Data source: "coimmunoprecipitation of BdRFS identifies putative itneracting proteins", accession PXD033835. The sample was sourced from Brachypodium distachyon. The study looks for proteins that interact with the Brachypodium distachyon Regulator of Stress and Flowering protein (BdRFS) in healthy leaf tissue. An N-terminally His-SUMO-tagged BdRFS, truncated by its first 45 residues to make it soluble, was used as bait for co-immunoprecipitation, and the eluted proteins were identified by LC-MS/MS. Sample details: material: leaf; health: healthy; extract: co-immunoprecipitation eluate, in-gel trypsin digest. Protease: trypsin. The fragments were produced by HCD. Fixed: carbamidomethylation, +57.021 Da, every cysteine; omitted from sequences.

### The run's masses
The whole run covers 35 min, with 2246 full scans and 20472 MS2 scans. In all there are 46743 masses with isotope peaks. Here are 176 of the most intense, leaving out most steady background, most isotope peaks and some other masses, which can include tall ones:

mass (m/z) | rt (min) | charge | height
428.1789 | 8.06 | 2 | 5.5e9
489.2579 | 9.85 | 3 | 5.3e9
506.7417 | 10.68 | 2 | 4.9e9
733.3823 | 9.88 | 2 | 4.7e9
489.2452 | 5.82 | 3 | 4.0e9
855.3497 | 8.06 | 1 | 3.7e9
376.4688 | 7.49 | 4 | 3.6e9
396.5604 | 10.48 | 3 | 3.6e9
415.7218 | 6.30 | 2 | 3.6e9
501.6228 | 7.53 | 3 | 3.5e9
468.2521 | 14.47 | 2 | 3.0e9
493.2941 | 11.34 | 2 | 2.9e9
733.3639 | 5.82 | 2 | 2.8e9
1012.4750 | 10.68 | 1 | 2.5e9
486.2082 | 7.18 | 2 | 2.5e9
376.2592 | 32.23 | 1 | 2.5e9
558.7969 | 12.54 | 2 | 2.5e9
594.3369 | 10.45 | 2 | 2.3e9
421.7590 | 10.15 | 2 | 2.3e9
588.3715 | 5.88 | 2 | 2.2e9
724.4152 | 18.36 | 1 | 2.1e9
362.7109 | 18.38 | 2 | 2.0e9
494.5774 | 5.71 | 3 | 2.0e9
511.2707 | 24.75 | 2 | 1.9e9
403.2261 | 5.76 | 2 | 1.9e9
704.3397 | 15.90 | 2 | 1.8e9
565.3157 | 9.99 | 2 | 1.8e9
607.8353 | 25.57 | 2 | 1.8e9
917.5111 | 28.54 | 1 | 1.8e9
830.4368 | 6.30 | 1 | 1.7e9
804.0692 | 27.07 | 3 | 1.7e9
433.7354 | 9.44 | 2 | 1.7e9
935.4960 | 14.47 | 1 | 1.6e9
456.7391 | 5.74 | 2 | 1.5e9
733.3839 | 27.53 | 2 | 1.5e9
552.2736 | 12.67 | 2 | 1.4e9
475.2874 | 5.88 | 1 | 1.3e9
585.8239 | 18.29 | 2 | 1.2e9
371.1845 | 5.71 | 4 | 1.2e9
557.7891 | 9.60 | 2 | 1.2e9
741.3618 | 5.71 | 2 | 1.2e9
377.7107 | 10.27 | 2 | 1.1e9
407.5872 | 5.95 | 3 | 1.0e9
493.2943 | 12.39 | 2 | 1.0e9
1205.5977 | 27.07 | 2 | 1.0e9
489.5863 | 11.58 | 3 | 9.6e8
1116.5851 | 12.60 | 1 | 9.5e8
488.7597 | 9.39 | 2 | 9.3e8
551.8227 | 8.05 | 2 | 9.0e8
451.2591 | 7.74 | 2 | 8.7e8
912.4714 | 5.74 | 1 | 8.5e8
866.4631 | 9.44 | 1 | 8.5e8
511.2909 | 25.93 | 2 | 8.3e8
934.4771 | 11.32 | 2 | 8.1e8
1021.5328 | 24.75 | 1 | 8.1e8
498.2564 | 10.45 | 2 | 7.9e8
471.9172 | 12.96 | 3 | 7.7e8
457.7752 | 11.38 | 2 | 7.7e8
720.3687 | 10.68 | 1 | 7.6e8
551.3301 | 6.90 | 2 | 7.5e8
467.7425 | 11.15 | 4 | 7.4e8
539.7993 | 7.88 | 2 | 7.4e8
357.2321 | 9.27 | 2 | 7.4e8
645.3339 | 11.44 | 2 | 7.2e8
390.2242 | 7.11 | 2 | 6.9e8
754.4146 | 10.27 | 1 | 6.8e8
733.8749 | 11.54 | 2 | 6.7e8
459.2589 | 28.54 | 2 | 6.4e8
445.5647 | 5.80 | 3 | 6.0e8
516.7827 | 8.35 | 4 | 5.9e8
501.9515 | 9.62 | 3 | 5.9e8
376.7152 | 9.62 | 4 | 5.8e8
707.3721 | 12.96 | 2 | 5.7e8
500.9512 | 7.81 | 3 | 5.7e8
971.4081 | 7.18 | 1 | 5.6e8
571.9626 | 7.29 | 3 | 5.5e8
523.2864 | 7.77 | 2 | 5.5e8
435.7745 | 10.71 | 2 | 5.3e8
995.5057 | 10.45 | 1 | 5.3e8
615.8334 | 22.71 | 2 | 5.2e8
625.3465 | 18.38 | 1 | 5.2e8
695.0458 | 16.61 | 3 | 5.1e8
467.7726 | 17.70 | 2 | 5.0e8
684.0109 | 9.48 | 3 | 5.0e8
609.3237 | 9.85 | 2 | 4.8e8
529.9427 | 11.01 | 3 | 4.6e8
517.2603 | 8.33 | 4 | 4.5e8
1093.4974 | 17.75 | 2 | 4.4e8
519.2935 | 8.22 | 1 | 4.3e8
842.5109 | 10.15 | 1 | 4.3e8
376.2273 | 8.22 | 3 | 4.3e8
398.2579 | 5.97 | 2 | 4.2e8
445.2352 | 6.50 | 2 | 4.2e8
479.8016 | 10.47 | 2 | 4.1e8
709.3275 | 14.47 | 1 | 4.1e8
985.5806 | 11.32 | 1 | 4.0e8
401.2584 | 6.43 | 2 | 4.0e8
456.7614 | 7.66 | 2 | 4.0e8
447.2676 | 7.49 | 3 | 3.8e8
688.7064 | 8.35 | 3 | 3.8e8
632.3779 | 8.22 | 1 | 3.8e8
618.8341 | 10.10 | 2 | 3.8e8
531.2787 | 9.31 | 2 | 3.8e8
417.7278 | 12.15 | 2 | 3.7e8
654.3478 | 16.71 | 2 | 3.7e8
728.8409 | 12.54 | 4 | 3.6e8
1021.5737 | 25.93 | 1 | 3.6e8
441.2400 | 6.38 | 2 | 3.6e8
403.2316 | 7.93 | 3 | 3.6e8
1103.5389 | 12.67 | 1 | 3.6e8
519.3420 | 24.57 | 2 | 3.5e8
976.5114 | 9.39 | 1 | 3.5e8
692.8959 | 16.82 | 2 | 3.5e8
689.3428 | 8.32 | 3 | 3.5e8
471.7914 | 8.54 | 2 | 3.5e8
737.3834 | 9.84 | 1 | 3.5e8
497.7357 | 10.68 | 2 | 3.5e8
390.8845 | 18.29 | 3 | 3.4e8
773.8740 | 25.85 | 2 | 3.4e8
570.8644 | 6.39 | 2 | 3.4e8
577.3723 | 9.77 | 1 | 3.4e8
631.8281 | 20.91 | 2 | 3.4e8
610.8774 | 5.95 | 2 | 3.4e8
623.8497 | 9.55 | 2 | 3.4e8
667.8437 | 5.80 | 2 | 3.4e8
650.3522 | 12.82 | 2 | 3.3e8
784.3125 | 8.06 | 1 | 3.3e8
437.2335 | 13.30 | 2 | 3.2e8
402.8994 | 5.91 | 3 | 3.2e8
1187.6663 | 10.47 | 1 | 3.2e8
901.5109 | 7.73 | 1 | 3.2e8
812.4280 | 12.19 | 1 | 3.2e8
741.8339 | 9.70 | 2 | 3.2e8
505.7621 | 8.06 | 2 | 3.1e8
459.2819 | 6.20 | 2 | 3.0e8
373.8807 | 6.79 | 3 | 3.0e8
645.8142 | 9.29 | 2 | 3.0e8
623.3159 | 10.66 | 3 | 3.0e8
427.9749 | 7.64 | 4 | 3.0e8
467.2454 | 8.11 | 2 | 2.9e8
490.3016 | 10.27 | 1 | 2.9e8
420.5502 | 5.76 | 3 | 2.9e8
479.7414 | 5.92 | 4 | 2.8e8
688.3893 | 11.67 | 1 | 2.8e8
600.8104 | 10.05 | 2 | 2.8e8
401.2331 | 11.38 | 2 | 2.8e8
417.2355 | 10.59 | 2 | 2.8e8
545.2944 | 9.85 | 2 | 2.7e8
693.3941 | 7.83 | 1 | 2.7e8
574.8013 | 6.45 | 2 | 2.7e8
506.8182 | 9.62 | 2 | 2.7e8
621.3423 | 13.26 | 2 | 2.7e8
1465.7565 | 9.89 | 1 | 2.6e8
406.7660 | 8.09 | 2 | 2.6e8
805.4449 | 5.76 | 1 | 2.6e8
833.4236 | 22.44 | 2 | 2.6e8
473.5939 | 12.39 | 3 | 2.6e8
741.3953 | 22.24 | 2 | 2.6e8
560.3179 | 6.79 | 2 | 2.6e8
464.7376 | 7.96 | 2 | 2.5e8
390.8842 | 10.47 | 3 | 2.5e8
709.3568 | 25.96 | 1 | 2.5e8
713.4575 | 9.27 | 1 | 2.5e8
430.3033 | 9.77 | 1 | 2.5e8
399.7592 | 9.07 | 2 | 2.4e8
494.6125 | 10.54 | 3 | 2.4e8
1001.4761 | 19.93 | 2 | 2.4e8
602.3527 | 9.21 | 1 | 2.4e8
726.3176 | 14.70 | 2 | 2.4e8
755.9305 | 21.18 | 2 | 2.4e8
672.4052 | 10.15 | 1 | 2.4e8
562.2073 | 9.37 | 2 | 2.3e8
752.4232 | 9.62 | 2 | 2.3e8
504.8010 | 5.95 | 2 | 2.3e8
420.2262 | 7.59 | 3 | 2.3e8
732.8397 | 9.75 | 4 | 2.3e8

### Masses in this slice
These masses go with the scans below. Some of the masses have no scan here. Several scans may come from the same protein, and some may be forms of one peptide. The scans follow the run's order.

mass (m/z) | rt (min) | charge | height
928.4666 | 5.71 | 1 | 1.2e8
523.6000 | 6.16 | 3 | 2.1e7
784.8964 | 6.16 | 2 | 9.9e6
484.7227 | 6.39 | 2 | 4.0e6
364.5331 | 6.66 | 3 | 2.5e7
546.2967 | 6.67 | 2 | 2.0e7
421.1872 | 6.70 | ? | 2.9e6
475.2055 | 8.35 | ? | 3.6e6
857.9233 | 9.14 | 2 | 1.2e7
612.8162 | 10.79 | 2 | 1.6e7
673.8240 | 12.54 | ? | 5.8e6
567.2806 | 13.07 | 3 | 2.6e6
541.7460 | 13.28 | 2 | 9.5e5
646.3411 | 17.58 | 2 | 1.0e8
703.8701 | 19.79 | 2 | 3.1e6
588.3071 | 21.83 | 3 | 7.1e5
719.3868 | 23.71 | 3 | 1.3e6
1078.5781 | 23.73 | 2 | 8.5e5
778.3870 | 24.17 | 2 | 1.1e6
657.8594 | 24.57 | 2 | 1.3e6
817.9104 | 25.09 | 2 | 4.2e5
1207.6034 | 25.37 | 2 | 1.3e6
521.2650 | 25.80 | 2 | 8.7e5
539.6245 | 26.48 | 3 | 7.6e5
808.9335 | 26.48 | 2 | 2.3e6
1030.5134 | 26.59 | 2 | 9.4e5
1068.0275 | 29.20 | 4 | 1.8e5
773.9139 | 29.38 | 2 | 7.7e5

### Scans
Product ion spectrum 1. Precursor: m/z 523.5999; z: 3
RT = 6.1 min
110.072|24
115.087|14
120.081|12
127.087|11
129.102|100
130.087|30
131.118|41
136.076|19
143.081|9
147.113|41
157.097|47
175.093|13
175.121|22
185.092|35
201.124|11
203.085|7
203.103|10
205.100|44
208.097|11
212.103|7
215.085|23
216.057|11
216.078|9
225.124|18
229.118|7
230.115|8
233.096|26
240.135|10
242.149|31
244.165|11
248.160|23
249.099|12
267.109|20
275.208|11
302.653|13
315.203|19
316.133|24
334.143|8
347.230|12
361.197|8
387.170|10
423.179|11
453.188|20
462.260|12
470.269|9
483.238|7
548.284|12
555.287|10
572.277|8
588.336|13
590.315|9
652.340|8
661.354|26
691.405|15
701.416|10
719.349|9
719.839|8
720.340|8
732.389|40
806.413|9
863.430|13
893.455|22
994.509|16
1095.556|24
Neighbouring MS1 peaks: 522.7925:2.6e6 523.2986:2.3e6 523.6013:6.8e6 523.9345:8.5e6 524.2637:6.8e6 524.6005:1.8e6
What each peak is:
147.113	y1
248.160	y2
347.230	y3
462.260	y4
691.405	y6
806.413	y7
893.455	y8
994.509	y9
1095.556	y10
548.284	y10 2+
242.149	b2
129.102	y1-H2O
130.087	y1-NH3
719.349	y13-H2O 2+
719.839	y13-NH3 2+
225.124	b2-NH3
315.203	a3
316.133	int TMT-H2O
334.143	int TMT
720.340	y13-NH3 2+ isotope
Top candidate: IQTMTTSDTKDVTK (confident)
Source protein: 4-hydroxy-3-methylbut-2-en-1-yl diphosphate synthase (ferredoxin), chloroplastic (LOC100838320, I1IBC3)

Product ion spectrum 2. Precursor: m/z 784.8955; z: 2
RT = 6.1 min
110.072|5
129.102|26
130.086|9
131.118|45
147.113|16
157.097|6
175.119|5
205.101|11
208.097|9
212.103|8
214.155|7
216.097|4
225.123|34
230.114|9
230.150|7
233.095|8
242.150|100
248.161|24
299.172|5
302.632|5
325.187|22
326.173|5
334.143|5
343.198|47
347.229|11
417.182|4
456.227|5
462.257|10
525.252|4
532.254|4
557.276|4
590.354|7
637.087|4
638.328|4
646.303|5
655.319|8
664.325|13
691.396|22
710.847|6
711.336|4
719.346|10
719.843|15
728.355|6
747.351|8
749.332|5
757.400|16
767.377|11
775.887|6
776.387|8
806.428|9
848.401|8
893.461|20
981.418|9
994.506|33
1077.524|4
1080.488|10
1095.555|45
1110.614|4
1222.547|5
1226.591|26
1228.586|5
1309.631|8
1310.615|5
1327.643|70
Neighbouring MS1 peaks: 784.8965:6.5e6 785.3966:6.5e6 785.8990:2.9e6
Same neutral mass as scan 1, at another charge and at about the same time. The peaks in common include scan 1's y2, y3, y4, y6, y7, y8, y9 and y10.
What each peak is:
147.113	y1
248.161	y2
347.229	y3
462.257	y4
590.354	y5
691.396	y6
806.428	y7
893.461	y8
994.506	y9
1095.555	y10
1226.591	y11
1327.643	y12
664.325	y12 2+
728.355	y13 2+
242.150	b2
343.198	b3
129.102	y1-H2O
130.086	y1-NH3
230.150	y2-H2O
1309.631	y12-H2O
1310.615	y12-NH3
655.319	y12-H2O 2+
719.346	y13-H2O 2+
719.843	y13-NH3 2+
225.123	b2-NH3
325.187	b3-H2O
326.173	b3-NH3
456.227	b4-H2O
557.276	b5-H2O
214.155	a2
775.887	p-H2O 2+
776.387	p-NH3 2+
205.101	int TM-CO
212.103	int QT-H2O
230.114	int QT
233.095	int TM
334.143	int TMT
Top candidate: IQTMTTSDTKDVTK (confident)
Source protein: 4-hydroxy-3-methylbut-2-en-1-yl diphosphate synthase (ferredoxin), chloroplastic (LOC100838320, I1IBC3)

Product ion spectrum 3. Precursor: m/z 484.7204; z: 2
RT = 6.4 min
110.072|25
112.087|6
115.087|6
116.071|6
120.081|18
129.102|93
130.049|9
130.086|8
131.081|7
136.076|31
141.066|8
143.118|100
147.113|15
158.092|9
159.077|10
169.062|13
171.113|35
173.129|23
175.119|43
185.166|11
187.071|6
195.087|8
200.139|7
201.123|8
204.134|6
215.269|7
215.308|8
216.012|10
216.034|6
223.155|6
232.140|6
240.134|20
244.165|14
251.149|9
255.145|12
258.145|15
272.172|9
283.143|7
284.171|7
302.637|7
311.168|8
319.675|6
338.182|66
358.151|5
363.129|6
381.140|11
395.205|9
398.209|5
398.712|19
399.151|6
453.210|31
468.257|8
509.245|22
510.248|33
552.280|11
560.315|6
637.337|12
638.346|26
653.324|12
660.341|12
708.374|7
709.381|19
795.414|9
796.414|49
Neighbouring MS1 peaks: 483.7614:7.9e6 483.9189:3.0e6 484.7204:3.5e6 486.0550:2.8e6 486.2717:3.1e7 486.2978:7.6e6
What each peak is:
175.119	y1
338.182	y2
453.210	y3
552.280	y4
653.324	y5
187.071	b2
158.092	y1-NH3
169.062	b2-H2O
399.151	b4-H2O
159.077	a2
112.087	R-NH3 immonium
136.076	Y immonium
Top candidate: EGETVDYR (confident)
Source protein: 4-hydroxy-3-methylbut-2-en-1-yl diphosphate synthase (ferredoxin), chloroplastic (LOC100838320, I1IBC3)

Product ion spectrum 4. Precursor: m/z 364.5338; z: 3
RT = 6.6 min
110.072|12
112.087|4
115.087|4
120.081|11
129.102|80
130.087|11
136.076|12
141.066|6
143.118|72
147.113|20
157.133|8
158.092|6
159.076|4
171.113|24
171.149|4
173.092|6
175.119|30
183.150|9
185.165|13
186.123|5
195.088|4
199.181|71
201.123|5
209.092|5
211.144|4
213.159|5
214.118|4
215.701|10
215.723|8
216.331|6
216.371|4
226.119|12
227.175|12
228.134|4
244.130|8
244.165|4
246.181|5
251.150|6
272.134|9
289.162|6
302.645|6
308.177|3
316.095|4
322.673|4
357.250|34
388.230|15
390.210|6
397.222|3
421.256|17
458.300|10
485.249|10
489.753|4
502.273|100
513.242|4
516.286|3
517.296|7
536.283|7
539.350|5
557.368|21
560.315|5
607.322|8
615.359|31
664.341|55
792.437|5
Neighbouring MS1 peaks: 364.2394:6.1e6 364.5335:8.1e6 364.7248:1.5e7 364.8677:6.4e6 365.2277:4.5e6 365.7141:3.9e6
What each peak is:
175.119	y1
421.256	y3
536.283	y4
607.322	y5
664.341	y6
792.437	y7
489.753	y9 2+
158.092	y1-NH3
157.133	a2
112.087	R-NH3 immonium
120.081	F immonium
Top candidate: IADKGADFVR (confident)
Source protein: 4-hydroxy-3-methylbut-2-en-1-yl diphosphate synthase (ferredoxin), chloroplastic (LOC100838320, I1IBC3)

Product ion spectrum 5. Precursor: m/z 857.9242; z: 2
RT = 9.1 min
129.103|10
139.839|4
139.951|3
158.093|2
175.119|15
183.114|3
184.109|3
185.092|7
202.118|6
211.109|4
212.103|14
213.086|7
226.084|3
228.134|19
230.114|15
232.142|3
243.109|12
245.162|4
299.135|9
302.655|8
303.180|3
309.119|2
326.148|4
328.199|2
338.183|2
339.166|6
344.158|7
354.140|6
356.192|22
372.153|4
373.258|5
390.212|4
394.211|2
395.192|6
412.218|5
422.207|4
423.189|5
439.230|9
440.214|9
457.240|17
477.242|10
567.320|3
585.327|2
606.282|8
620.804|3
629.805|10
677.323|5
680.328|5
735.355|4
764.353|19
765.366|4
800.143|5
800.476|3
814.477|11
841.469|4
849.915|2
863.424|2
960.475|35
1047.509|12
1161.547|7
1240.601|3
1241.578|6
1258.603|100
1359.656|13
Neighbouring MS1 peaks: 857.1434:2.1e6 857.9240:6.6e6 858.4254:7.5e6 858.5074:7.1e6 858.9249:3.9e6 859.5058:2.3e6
What each peak is:
175.119	y1
232.142	y2
303.180	y3
390.212	y4
477.242	y5
606.282	y6
677.323	y7
764.353	y8
863.424	y9
960.475	y10
1047.509	y11
1161.547	y12
1258.603	y13
629.805	y13 2+
1359.656	y14
680.328	y14 2+
228.134	b2
356.192	b3
457.240	b4
158.093	y1-NH3
1240.601	y13-H2O
1241.578	y13-NH3
620.804	y13-H2O 2+
735.355	y15-H2O 2+
211.109	b2-NH3
338.183	b3-H2O
339.166	b3-NH3
439.230	b4-H2O
440.214	b4-NH3
328.199	a3
184.109	int PN-CO
185.092	int SP
202.118	int QT-CO
212.103	int PN
230.114	int QT
243.109	int NQ
299.135	int PNS
326.148	int NQT-H2O
344.158	int NQT
Top candidate: LNQTPNSPVSAESSAGR (confident)
Source protein: 2-carboxy-D-arabinitol-1-phosphatase (BRADI_4g39570v3, I1ITE0)

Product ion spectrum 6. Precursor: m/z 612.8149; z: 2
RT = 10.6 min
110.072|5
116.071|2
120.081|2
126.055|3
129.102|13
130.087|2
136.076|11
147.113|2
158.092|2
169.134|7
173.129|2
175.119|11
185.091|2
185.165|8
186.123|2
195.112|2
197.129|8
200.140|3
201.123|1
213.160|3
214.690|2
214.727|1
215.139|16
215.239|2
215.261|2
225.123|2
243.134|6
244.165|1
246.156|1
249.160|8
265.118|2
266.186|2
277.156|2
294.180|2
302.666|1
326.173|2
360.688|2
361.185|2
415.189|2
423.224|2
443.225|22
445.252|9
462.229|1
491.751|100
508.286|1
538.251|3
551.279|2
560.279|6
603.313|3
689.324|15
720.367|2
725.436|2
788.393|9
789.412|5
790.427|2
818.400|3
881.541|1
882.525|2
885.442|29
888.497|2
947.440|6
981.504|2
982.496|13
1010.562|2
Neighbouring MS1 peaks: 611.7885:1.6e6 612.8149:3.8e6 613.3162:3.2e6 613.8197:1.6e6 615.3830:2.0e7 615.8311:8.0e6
What each peak is:
175.119	y1
246.156	y2
445.252	y4
560.279	y5
689.324	y6
788.393	y7
885.442	y8
443.225	y8 2+
982.496	y9
491.751	y9 2+
243.134	b2
158.092	y1-NH3
225.123	b2-H2O
215.139	a2
169.134	int PV-CO
195.112	int PP
197.129	int PV
294.180	int PPV
326.173	int PVE
423.224	int PPVE
538.251	int PPVED
Top candidate: ELPPVEDAQAR (confident)
Source protein: 4-hydroxy-3-methylbut-2-en-1-yl diphosphate synthase (ferredoxin), chloroplastic (LOC100838320, I1IBC3)

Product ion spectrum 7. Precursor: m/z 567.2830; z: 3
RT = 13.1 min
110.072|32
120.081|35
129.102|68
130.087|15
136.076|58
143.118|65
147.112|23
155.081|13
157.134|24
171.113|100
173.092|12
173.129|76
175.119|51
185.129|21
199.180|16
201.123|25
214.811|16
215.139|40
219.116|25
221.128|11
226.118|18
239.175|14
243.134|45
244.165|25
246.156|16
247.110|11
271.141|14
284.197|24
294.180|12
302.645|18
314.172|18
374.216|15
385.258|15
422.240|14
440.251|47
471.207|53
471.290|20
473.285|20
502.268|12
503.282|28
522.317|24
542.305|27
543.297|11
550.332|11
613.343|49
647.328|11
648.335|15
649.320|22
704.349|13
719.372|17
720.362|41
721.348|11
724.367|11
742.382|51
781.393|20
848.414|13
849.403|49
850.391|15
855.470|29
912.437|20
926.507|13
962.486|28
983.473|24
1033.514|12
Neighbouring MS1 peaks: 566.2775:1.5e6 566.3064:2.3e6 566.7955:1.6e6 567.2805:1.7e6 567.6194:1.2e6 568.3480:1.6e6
What each peak is:
175.119	y1
385.258	y3
522.317	y4
724.367	y6
781.393	y7
912.437	y8
983.473	y9
201.123	b2
440.251	b5-CH4SO
173.129	a2
110.072	H immonium
Top candidate: TVM(ox)VGNVAMGSDHPIR (confident)
Source protein: 4-hydroxy-3-methylbut-2-en-1-yl diphosphate synthase (ferredoxin), chloroplastic (LOC100838320, I1IBC3)

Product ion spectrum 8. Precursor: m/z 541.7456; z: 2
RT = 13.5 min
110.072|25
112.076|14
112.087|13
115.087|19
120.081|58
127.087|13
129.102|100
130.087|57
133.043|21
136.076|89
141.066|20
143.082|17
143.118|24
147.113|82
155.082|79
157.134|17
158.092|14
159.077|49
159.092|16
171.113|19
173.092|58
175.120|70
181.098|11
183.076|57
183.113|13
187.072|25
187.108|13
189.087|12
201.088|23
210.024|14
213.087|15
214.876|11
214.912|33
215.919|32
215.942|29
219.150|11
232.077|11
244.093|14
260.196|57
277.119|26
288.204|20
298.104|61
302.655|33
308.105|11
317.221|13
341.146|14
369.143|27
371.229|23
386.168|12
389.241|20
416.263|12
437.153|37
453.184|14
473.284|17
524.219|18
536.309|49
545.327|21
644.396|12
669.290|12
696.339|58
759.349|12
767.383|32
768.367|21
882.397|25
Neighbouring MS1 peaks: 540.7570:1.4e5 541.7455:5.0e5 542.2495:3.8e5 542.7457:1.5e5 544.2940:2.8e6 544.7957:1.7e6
What each peak is:
147.113	y1
260.196	y2
389.241	y3
536.309	y4
696.339	y5
767.383	y6
882.397	y7
201.088	b2
129.102	y1-H2O
130.087	y1-NH3
371.229	y3-H2O
183.076	b2-H2O
298.104	b3-H2O
369.143	b4-H2O
173.092	a2
437.153	int CFE
120.081	F immonium
133.043	C(cam) immonium
Top candidate: EADACFEIK (confident)
Source protein: 4-hydroxy-3-methylbut-2-en-1-yl diphosphate synthase (ferredoxin), chloroplastic (LOC100838320, I1IBC3)

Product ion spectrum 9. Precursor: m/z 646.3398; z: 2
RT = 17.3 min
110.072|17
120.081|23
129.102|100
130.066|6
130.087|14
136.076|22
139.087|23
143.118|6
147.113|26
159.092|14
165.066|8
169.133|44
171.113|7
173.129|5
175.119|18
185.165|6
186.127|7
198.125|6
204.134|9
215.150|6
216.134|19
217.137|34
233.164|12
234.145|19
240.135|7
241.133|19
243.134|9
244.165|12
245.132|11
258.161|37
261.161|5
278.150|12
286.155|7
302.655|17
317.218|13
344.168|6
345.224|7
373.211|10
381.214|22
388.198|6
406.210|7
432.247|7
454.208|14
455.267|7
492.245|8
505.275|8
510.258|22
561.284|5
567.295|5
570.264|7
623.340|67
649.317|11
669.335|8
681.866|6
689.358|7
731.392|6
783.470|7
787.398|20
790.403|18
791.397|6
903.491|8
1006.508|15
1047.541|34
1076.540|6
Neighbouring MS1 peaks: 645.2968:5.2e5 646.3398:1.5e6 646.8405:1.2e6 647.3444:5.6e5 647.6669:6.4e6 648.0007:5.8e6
What each peak is:
175.119	y1
345.224	y3
689.358	y6
790.403	y7
903.491	y8
1047.541	y10
245.132	b2
217.137	a2
Top candidate: LMGSLTNTEGLR (fairly confident)
Source protein: 6,7-dimethyl-8-ribityllumazine synthase (LOC100829053, I1GP05)

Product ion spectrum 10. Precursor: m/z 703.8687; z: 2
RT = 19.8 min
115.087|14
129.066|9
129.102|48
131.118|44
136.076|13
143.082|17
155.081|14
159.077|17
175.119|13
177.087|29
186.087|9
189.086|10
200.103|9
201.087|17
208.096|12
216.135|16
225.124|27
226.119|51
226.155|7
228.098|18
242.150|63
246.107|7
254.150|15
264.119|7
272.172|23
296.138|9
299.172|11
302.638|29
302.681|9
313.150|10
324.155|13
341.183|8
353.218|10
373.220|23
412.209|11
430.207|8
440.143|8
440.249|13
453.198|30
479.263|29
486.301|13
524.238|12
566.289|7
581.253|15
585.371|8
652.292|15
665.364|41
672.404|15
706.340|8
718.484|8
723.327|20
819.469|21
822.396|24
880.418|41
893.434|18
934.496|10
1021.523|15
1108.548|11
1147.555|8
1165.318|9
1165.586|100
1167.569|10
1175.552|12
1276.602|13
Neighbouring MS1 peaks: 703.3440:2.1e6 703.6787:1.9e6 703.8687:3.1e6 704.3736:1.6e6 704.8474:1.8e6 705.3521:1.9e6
What each peak is:
175.119	y1
272.172	y2
373.220	y3
486.301	y4
585.371	y5
672.404	y6
819.469	y7
934.496	y8
1021.523	y9
1108.548	y10
1165.586	y11
242.150	b2
299.172	b3
1276.602	y12-NH3
225.124	b2-NH3
Top candidate: IQGSSDFSVLTPR (confident)
Source protein: 2-carboxy-D-arabinitol-1-phosphatase (BRADI_4g39570v3, I1ITE0)

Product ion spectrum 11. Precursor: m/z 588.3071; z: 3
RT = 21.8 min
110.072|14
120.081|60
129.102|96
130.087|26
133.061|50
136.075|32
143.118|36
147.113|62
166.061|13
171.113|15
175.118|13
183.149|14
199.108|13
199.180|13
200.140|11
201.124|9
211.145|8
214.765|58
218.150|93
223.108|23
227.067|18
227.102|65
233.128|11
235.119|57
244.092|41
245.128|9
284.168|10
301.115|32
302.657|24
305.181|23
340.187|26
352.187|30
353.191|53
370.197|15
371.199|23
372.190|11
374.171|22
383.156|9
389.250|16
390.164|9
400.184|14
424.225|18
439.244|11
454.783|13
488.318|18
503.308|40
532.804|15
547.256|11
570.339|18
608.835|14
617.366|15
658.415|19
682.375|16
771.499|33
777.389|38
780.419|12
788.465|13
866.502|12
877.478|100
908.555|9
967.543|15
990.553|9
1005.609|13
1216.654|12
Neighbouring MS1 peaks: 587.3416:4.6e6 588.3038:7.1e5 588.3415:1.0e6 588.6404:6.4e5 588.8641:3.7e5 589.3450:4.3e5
What each peak is:
147.113	y1
389.250	y4
488.318	y5
617.366	y6
780.419	y7
877.478	y8
439.244	y8 2+
990.553	y9
1216.654	y11
608.835	y11 2+
682.375	y12 2+
244.092	b2
301.115	b3
400.184	b4
547.256	b5
129.102	y1-H2O
130.087	y1-NH3
227.067	b2-NH3
383.156	b4-NH3
372.190	a4
340.187	int PEI
374.171	int FPE
390.164	int PYE
120.081	F immonium
136.075	Y immonium
Top candidate: DQGVFPEIPYEVGGKK (confident)
Source protein: Large ribosomal subunit protein uL5c (LOC100837519, I1HAB3)

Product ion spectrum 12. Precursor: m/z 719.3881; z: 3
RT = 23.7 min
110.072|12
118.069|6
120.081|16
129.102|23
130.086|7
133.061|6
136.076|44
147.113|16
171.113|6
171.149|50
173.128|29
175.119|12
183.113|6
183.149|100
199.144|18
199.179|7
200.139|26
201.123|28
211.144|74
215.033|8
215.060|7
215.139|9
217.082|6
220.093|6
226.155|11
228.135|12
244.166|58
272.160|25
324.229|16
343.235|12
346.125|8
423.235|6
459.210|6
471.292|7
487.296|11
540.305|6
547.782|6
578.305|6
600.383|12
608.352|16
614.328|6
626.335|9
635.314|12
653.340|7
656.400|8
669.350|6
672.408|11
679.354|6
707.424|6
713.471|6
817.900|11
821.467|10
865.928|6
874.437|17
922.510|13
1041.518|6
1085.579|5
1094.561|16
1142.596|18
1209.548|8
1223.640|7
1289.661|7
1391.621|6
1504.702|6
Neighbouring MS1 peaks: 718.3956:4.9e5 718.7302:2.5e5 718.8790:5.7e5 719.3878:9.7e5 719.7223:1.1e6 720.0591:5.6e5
What each peak is:
147.113	y1
244.166	y2
343.235	y3
471.292	y4
608.352	y5
707.424	y6
821.467	y7
922.510	y8
1085.579	y9
1142.596	y10
1289.661	y11
817.900	y14 2+
874.437	y15 2+
653.340	y17 3+
199.144	b2
129.102	y1-H2O
130.086	y1-NH3
226.155	y2-H2O
865.928	y15-NH3 2+
171.149	a2
324.229	int PII
346.125	int TDE
459.210	int ITDE
540.305	int PIITD
669.350	int PIITDE
110.072	H immonium
120.081	F immonium
136.076	Y immonium
Top candidate: VVPIITDEFGYTNVHQVPK (confident)
Source protein: Large ribosomal subunit protein uL5c (LOC100837519, I1HAB3)

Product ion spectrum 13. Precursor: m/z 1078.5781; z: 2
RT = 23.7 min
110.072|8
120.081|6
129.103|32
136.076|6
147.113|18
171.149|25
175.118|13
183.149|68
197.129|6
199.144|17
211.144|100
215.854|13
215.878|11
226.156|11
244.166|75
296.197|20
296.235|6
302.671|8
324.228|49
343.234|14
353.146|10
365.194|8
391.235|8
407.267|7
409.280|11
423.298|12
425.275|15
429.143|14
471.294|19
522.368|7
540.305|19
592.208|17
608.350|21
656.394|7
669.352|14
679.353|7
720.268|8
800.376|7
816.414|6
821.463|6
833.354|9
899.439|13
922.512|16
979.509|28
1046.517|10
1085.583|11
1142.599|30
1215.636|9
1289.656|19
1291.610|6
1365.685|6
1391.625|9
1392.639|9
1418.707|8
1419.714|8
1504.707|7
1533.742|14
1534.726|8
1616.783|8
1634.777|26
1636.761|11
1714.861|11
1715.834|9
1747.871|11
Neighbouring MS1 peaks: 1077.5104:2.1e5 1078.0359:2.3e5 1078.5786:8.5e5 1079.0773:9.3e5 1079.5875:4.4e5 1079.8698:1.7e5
Same neutral mass as scan 12, in a different charge state and at about the same time. The peaks in common include scan 12's y3, y4, y5, y7, y8, y9, y10 and y11.
What each peak is:
147.113	y1
244.166	y2
343.234	y3
471.294	y4
608.350	y5
821.463	y7
922.512	y8
1085.583	y9
1142.599	y10
1289.656	y11
1418.707	y12
1533.742	y13
1634.777	y14
1747.871	y15
979.509	y17 2+
199.144	b2
296.197	b3
409.280	b4
522.368	b5
129.103	y1-H2O
226.156	y2-H2O
1616.783	y14-H2O
171.149	a2
183.149	int PI-CO
197.129	int VP
211.144	int PI
324.228	int PII
365.194	int VHQ
423.298	int VPII
425.275	int PIIT
540.305	int PIITD
110.072	H immonium
120.081	F immonium
136.076	Y immonium
1419.714	y12 isotope
Top candidate: VVPIITDEFGYTNVHQVPK (confident)
Source protein: Large ribosomal subunit protein uL5c (LOC100837519, I1HAB3)

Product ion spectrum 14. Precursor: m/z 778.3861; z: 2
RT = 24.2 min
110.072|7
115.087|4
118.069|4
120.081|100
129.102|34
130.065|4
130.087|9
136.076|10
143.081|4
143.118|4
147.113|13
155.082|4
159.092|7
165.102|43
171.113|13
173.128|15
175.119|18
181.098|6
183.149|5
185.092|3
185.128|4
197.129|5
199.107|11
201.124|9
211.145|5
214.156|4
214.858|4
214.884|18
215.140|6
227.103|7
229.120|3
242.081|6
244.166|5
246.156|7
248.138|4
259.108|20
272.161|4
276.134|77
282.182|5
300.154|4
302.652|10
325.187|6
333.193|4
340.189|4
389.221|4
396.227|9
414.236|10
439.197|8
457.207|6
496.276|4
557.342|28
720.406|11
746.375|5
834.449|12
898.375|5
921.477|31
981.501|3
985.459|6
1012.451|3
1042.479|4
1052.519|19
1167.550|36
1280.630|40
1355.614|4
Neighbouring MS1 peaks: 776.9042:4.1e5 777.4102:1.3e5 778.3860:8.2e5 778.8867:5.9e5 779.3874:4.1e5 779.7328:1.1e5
What each peak is:
175.119	y1
246.156	y2
557.342	y5
720.406	y6
834.449	y7
921.477	y8
1052.519	y9
1167.550	y10
1280.630	y11
276.134	b2
389.221	b3
259.108	b2-NH3
248.138	a2
171.113	int PT-CO
181.098	int PT-H2O
185.128	int LA
197.129	int TL-H2O
199.107	int PT
201.124	int ID-CO
215.140	int TL
229.120	int ID
120.081	F immonium
136.076	Y immonium
Top candidate: FQIDMSNYPTLAR (confident)
Source protein: glutathione transferase (LOC100821634, I1IAM5)

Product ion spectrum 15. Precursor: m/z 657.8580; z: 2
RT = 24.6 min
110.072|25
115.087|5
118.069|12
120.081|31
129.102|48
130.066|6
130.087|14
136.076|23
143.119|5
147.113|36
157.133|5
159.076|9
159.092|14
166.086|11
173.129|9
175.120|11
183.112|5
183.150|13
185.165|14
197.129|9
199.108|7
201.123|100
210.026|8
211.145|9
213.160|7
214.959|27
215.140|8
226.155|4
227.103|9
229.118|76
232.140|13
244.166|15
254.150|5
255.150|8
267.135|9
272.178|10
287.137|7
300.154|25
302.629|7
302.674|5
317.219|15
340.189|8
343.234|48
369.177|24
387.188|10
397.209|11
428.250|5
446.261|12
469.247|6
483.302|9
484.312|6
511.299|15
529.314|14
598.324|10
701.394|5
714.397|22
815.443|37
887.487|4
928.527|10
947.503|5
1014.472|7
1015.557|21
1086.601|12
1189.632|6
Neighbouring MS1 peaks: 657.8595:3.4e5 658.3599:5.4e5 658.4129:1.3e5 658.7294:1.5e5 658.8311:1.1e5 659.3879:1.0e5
What each peak is:
147.113	y1
343.234	y3
529.314	y4
714.397	y6
815.443	y7
928.527	y8
1015.557	y9
1086.601	y10
229.118	b2
300.154	b3
387.188	b4
129.102	y1-H2O
130.087	y1-NH3
369.177	b4-H2O
201.123	a2
159.076	int AS
197.129	int PV
215.140	int IT
287.137	int TGQ
159.092	W immonium
Top candidate: DLASITGQWPVK (confident)
Source protein: Large ribosomal subunit protein uL5c (LOC100837519, I1HAB3)

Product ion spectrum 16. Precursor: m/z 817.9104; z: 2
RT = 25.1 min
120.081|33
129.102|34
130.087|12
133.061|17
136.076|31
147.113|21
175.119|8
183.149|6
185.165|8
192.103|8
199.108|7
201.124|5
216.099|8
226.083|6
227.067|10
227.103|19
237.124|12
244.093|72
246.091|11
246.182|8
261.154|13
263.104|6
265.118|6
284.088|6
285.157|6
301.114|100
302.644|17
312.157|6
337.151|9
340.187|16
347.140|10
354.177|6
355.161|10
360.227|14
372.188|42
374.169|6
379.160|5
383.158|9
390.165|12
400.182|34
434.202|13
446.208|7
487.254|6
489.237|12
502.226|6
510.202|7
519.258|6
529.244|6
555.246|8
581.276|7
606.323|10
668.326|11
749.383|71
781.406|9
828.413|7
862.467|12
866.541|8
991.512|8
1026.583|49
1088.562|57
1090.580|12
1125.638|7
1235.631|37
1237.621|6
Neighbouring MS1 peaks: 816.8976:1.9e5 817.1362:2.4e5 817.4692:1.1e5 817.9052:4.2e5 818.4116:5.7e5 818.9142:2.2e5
Compared with scan 11, the neutral mass is about 128.09 Da lighter. The peaks in common include scan 11's b2, b3, b4 and y1. Moved by the same mass: scan 11's y4 to 261.154 (y3 here), y5 to 360.227 (y4 here), y8 to 749.383 (y7 here), y9 to 862.467 (y8 here), y11 to 1088.562 (y10 here).
What each peak is:
147.113	y1
261.154	y3
360.227	y4
749.383	y7
862.467	y8
991.512	y9
1088.562	y10
1235.631	y11
244.093	b2
301.114	b3
400.182	b4
129.102	y1-H2O
130.087	y1-NH3
487.254	y9-H2O 2+
226.083	b2-H2O
227.067	b2-NH3
284.088	b3-NH3
383.158	b4-NH3
529.244	b5-H2O
216.099	a2
372.188	a4
199.108	int PE-CO
227.103	int PE
285.157	int QGV
340.187	int PEI
374.169	int FPE
390.165	int PYE
489.237	int PYEV
120.081	F immonium
136.076	Y immonium
Top candidate: DQGVFPEIPYEVGGK (confident)
Source protein: Large ribosomal subunit protein uL5c (LOC100837519, I1HAB3)

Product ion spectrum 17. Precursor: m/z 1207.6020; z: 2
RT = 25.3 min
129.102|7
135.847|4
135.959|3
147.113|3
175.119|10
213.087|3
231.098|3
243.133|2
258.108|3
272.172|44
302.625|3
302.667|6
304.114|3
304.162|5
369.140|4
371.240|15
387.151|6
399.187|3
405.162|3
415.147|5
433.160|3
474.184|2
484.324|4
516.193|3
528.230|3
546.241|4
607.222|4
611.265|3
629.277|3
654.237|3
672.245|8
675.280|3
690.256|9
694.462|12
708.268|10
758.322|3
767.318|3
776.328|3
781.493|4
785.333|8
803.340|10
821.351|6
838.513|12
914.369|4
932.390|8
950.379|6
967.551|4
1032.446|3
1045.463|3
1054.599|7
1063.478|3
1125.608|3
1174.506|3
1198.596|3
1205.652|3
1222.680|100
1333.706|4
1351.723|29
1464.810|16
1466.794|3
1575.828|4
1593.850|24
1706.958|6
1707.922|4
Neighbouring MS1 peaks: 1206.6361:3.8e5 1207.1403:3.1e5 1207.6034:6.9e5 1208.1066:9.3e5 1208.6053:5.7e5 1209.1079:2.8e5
What each peak is:
175.119	y1
272.172	y2
371.240	y3
484.324	y4
694.462	y6
781.493	y7
838.513	y8
967.551	y9
1054.599	y10
1222.680	y12
1351.723	y13
1464.810	y14
1593.850	y15
405.162	b4
607.222	b6
708.268	b7
821.351	b8
1063.478	b10
1205.652	y12-NH3
1333.706	y13-H2O
1575.828	y15-H2O
258.108	b3-H2O
387.151	b4-H2O
474.184	b5-H2O
690.256	b7-H2O
803.340	b8-H2O
932.390	b9-H2O
1045.463	b10-H2O
1174.506	b11-H2O
1198.596	p-H2O 2+
213.087	int TE-H2O
231.098	int TE
243.133	int IE
304.114	int SDT
433.160	int TESD
Top candidate: SSTESDTIELEPASEGSPLLVPR (confident)
Source protein: 4-hydroxy-3-methylbut-2-en-1-yl diphosphate synthase (ferredoxin), chloroplastic (LOC100838320, I1IBC3)

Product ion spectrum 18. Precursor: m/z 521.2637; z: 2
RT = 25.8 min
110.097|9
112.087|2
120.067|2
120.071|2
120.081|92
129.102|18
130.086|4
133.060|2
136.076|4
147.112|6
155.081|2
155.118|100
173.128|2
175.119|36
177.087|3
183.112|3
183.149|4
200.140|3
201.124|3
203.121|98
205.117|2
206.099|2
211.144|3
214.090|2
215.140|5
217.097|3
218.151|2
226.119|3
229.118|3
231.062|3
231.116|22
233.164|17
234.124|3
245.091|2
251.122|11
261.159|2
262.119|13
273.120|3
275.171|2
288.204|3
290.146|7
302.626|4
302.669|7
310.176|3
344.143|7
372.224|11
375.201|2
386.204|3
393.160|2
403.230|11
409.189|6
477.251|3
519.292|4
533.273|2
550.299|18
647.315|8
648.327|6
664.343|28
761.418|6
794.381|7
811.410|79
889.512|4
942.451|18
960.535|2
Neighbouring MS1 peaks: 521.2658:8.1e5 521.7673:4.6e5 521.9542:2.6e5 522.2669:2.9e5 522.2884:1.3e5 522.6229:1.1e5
What each peak is:
175.119	y1
290.146	y2
403.230	y3
550.299	y4
664.343	y5
811.410	y6
942.451	y7
231.116	b2
273.120	y2-NH3
386.204	y3-NH3
533.273	y4-NH3
647.315	y5-NH3
794.381	y6-NH3
203.121	a2
201.124	int LD-CO
229.118	int LD
234.124	int FN-CO
262.119	int FN
375.201	int NFL
393.160	int MFN
409.189	int FNF
112.087	R-NH3 immonium
120.081	F immonium
Top candidate: VMFNFLDR (confident)
Source protein: Large ribosomal subunit protein uL5c (LOC100837519, I1HAB3)
Probable second peptide in the scan: FLDDLAKIEFPGAK (3+, m/z 521.96): y1 147.112, y2 218.151, b2 261.159, y3 275.171, y4 372.224, y5 519.292, y7 761.418, y8 889.512

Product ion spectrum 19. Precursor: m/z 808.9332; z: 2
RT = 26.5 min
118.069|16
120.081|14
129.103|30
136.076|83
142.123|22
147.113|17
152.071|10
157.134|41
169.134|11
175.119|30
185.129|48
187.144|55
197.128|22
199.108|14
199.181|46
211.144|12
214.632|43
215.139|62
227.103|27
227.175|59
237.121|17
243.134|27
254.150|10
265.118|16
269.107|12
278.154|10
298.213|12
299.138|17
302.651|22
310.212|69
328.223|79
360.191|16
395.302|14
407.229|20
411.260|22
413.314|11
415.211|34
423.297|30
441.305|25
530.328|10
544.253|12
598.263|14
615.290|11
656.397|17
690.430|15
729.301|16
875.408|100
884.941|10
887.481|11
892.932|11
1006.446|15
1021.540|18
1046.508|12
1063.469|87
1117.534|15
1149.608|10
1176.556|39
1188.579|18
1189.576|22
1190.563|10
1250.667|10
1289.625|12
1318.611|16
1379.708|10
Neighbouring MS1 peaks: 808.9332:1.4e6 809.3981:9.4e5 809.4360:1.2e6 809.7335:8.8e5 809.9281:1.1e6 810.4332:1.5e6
What each peak is:
147.113	y1
278.154	y2
415.211	y3
544.253	y4
615.290	y5
875.408	y7
1006.446	y8
1063.469	y9
1176.556	y10
1289.625	y11
227.175	b2
328.223	b3
441.305	b4
129.103	y1-H2O
598.263	y5-NH3
310.212	b3-H2O
423.297	b4-H2O
199.181	a2
413.314	a4
187.144	int LT-CO
197.128	int LT-H2O
215.139	int LT
269.107	int HM
729.301	int PYAEHM
136.076	Y immonium
Top candidate: LLTLLGMPYAEHMK (confident)
Source protein: Large ribosomal subunit protein uL5c (LOC100837519, I1HAB3)

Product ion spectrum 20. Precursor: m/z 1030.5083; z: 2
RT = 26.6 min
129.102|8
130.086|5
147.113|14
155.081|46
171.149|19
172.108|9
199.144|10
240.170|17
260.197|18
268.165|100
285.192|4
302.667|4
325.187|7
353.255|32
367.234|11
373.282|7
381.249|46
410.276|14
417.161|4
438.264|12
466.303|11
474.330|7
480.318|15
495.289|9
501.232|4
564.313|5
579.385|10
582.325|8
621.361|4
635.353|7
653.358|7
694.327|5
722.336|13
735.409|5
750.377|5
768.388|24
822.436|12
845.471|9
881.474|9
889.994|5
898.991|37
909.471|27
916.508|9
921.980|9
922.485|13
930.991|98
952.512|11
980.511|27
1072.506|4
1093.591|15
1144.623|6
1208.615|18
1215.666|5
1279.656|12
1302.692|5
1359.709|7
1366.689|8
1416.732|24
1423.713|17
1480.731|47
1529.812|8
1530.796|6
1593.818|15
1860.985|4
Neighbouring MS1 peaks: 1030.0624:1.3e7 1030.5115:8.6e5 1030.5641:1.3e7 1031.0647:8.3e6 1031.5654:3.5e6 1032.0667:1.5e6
What each peak is:
147.113	y1
722.336	y6
1072.506	y9
417.161	b4
129.102	y1-H2O
130.086	y1-NH3
Top candidate: SVDDITMLLHNVPYGEEK (tentative) or RPRQLDDESSEMENLLK (doubtful)
Source protein: 4-hydroxy-3-methylbut-2-en-1-yl diphosphate synthase (ferredoxin), chloroplastic (LOC100838320, I1IBC3), if the peptide is right
Probable second peptide in the scan: VVPGLLGGSADLASSNM(ox)TLLK (2+, m/z 1030.06): b2 199.144, y2 260.197, y3 373.282, b5 466.303, y4 474.330, b6 579.385, y5 621.361, y6 735.409, y7 822.436, y8 909.471, y9 980.511, y10 1093.591, y11 1208.615, y12 1279.656, y13 1366.689, y14 1423.713, y15 1480.731, y16 1593.818, y19 1860.985

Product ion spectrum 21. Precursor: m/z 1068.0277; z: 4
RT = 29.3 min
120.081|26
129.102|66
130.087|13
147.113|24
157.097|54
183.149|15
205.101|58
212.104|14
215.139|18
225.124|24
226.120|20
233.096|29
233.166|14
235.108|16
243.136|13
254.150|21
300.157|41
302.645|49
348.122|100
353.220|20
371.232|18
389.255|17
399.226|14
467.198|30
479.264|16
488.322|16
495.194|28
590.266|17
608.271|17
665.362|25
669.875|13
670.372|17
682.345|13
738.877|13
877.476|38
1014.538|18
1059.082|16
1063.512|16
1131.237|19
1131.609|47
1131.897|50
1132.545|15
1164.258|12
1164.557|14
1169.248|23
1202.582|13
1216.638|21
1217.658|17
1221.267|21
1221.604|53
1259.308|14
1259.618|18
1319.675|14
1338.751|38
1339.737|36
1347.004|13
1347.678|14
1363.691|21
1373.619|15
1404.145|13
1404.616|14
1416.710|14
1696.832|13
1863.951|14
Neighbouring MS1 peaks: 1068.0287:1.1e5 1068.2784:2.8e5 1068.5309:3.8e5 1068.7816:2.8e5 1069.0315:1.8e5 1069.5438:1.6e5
Relative to scan 11, the neutral mass is about 2506.18 Da heavier. Recurring here: scan 11's y1, y4, y5, y8 and y11.
What each peak is:
147.113	y1
389.255	y4
488.322	y5
877.476	y8
1216.638	y11
1131.237	y31 3+
1169.248	y32 3+
1221.267	y34 3+
233.096	b2
348.122	b3
495.194	b4
608.271	b5
1404.145	b26 2+
1696.832	b31 2+
129.102	y1-H2O
130.087	y1-NH3
590.266	b5-H2O
205.101	a2
467.198	a4
1063.512	p-H2O 4+
120.081	F immonium
1221.604	y34 3+ isotope
Top candidate: TMDFLGVNPNSFDGHGNYTIGLRDQGVFPEIPYEVGGKK (fairly confident)
Source protein: Large ribosomal subunit protein uL5c (LOC100837519, I1HAB3)

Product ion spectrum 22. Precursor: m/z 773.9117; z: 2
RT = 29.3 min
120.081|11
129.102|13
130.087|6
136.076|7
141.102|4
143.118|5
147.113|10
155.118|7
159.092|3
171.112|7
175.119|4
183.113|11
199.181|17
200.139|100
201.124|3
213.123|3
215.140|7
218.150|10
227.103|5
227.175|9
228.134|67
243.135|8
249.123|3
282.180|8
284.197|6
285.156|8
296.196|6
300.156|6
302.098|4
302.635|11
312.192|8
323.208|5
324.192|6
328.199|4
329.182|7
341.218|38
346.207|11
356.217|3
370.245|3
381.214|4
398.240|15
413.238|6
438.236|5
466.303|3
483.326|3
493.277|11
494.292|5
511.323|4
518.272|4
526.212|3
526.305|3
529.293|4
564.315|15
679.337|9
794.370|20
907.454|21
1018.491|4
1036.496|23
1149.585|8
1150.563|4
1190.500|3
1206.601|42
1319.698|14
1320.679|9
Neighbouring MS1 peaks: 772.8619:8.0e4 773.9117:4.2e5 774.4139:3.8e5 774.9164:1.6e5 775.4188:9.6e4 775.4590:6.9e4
What each peak is:
147.113	y1
218.150	y2
346.207	y3
493.277	y4
564.315	y5
679.337	y6
794.370	y7
907.454	y8
1036.496	y9
1149.585	y10
1206.601	y11
228.134	b2
341.218	b3
398.240	b4
511.323	b5
129.102	y1-H2O
130.087	y1-NH3
201.124	y2-NH3
328.199	y3-H2O
329.182	y3-NH3
1018.491	y9-H2O
323.208	b3-H2O
324.192	b3-NH3
381.214	b4-NH3
200.139	a2
370.245	a4
483.326	a5
143.118	int LG-CO
171.112	int LG
199.181	int LL-CO
215.140	int LE-CO
227.175	int LL
243.135	int LE
284.197	int LLG
300.156	int GLE
302.098	int DDA
356.217	int LEI
413.238	int LGLE
120.081	F immonium
Top candidate: NLLGLEIDDAFQAK (confident)
Source protein: 2-carboxy-D-arabinitol-1-phosphatase (BRADI_4g39570v3, I1ITE0)

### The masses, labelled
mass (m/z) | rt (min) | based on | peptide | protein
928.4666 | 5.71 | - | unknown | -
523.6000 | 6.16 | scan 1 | IQTMTTSDTKDVTK | 4-hydroxy-3-methylbut-2-en-1-yl diphosphate synthase (ferredoxin), chloroplastic (I1IBC3)
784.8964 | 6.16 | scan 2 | IQTMTTSDTKDVTK | 4-hydroxy-3-methylbut-2-en-1-yl diphosphate synthase (ferredoxin), chloroplastic (I1IBC3)
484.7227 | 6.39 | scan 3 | EGETVDYR | 4-hydroxy-3-methylbut-2-en-1-yl diphosphate synthase (ferredoxin), chloroplastic (I1IBC3)
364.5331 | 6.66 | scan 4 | IADKGADFVR | 4-hydroxy-3-methylbut-2-en-1-yl diphosphate synthase (ferredoxin), chloroplastic (I1IBC3)
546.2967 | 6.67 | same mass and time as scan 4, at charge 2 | IADKGADFVR | 4-hydroxy-3-methylbut-2-en-1-yl diphosphate synthase (ferredoxin), chloroplastic (I1IBC3)
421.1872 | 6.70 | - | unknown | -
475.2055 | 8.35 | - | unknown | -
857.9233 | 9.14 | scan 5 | LNQTPNSPVSAESSAGR | 2-carboxy-D-arabinitol-1-phosphatase (I1ITE0)
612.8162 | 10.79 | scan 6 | ELPPVEDAQAR | 4-hydroxy-3-methylbut-2-en-1-yl diphosphate synthase (ferredoxin), chloroplastic (I1IBC3)
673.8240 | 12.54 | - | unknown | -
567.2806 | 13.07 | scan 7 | TVM(ox)VGNVAMGSDHPIR | 4-hydroxy-3-methylbut-2-en-1-yl diphosphate synthase (ferredoxin), chloroplastic (I1IBC3)
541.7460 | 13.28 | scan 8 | EADACFEIK | 4-hydroxy-3-methylbut-2-en-1-yl diphosphate synthase (ferredoxin), chloroplastic (I1IBC3)
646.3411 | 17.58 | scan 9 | LMGSLTNTEGLR | 6,7-dimethyl-8-ribityllumazine synthase (I1GP05)
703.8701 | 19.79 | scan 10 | IQGSSDFSVLTPR | 2-carboxy-D-arabinitol-1-phosphatase (I1ITE0)
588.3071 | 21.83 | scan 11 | DQGVFPEIPYEVGGKK | Large ribosomal subunit protein uL5c (I1HAB3)
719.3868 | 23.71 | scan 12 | VVPIITDEFGYTNVHQVPK | Large ribosomal subunit protein uL5c (I1HAB3)
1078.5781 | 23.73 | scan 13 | VVPIITDEFGYTNVHQVPK | Large ribosomal subunit protein uL5c (I1HAB3)
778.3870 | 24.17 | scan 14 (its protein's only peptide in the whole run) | FQIDMSNYPTLAR | glutathione transferase (I1IAM5) (rests on one peptide)
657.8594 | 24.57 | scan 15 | DLASITGQWPVK | Large ribosomal subunit protein uL5c (I1HAB3)
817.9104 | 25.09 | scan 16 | DQGVFPEIPYEVGGK | Large ribosomal subunit protein uL5c (I1HAB3)
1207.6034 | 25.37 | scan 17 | SSTESDTIELEPASEGSPLLVPR | 4-hydroxy-3-methylbut-2-en-1-yl diphosphate synthase (ferredoxin), chloroplastic (I1IBC3)
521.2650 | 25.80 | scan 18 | VMFNFLDR | Large ribosomal subunit protein uL5c (I1HAB3)
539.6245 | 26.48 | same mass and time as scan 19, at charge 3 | LLTLLGMPYAEHMK | Large ribosomal subunit protein uL5c (I1HAB3)
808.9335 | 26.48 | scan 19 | LLTLLGMPYAEHMK | Large ribosomal subunit protein uL5c (I1HAB3)
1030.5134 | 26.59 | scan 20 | SVDDITMLLHNVPYGEEK (uncertain) | 4-hydroxy-3-methylbut-2-en-1-yl diphosphate synthase (ferredoxin), chloroplastic (I1IBC3), if the peptide is right
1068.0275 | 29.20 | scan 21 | TMDFLGVNPNSFDGHGNYTIGLRDQGVFPEIPYEVGGKK | Large ribosomal subunit protein uL5c (I1HAB3)
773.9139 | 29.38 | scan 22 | NLLGLEIDDAFQAK | 2-carboxy-D-arabinitol-1-phosphatase (I1ITE0)

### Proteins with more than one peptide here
- Scans 1, 2, 3, 4, 6, 7, 8 and 17: 7 peptides of 4-hydroxy-3-methylbut-2-en-1-yl diphosphate synthase (ferredoxin), chloroplastic (LOC100838320, I1IBC3). These scans cover residues 53-75, 92-121, 129-138, 146-154, 401-408 and 459-469 of its 744 residues. Scan 20 may belong here too.
- Scans 5, 10 and 22: 3 peptides of 2-carboxy-D-arabinitol-1-phosphatase (BRADI_4g39570v3, I1ITE0). These scans cover residues 67-79, 248-264 and 355-368 of its 487 residues.
- Scans 11, 12, 13, 15, 16, 18, 19 and 21: 7 peptides of Large ribosomal subunit protein uL5c (LOC100837519, I1HAB3). These scans cover residues 86-104, 130-141, 169-176, 185-223 and 243-256 of its 278 residues.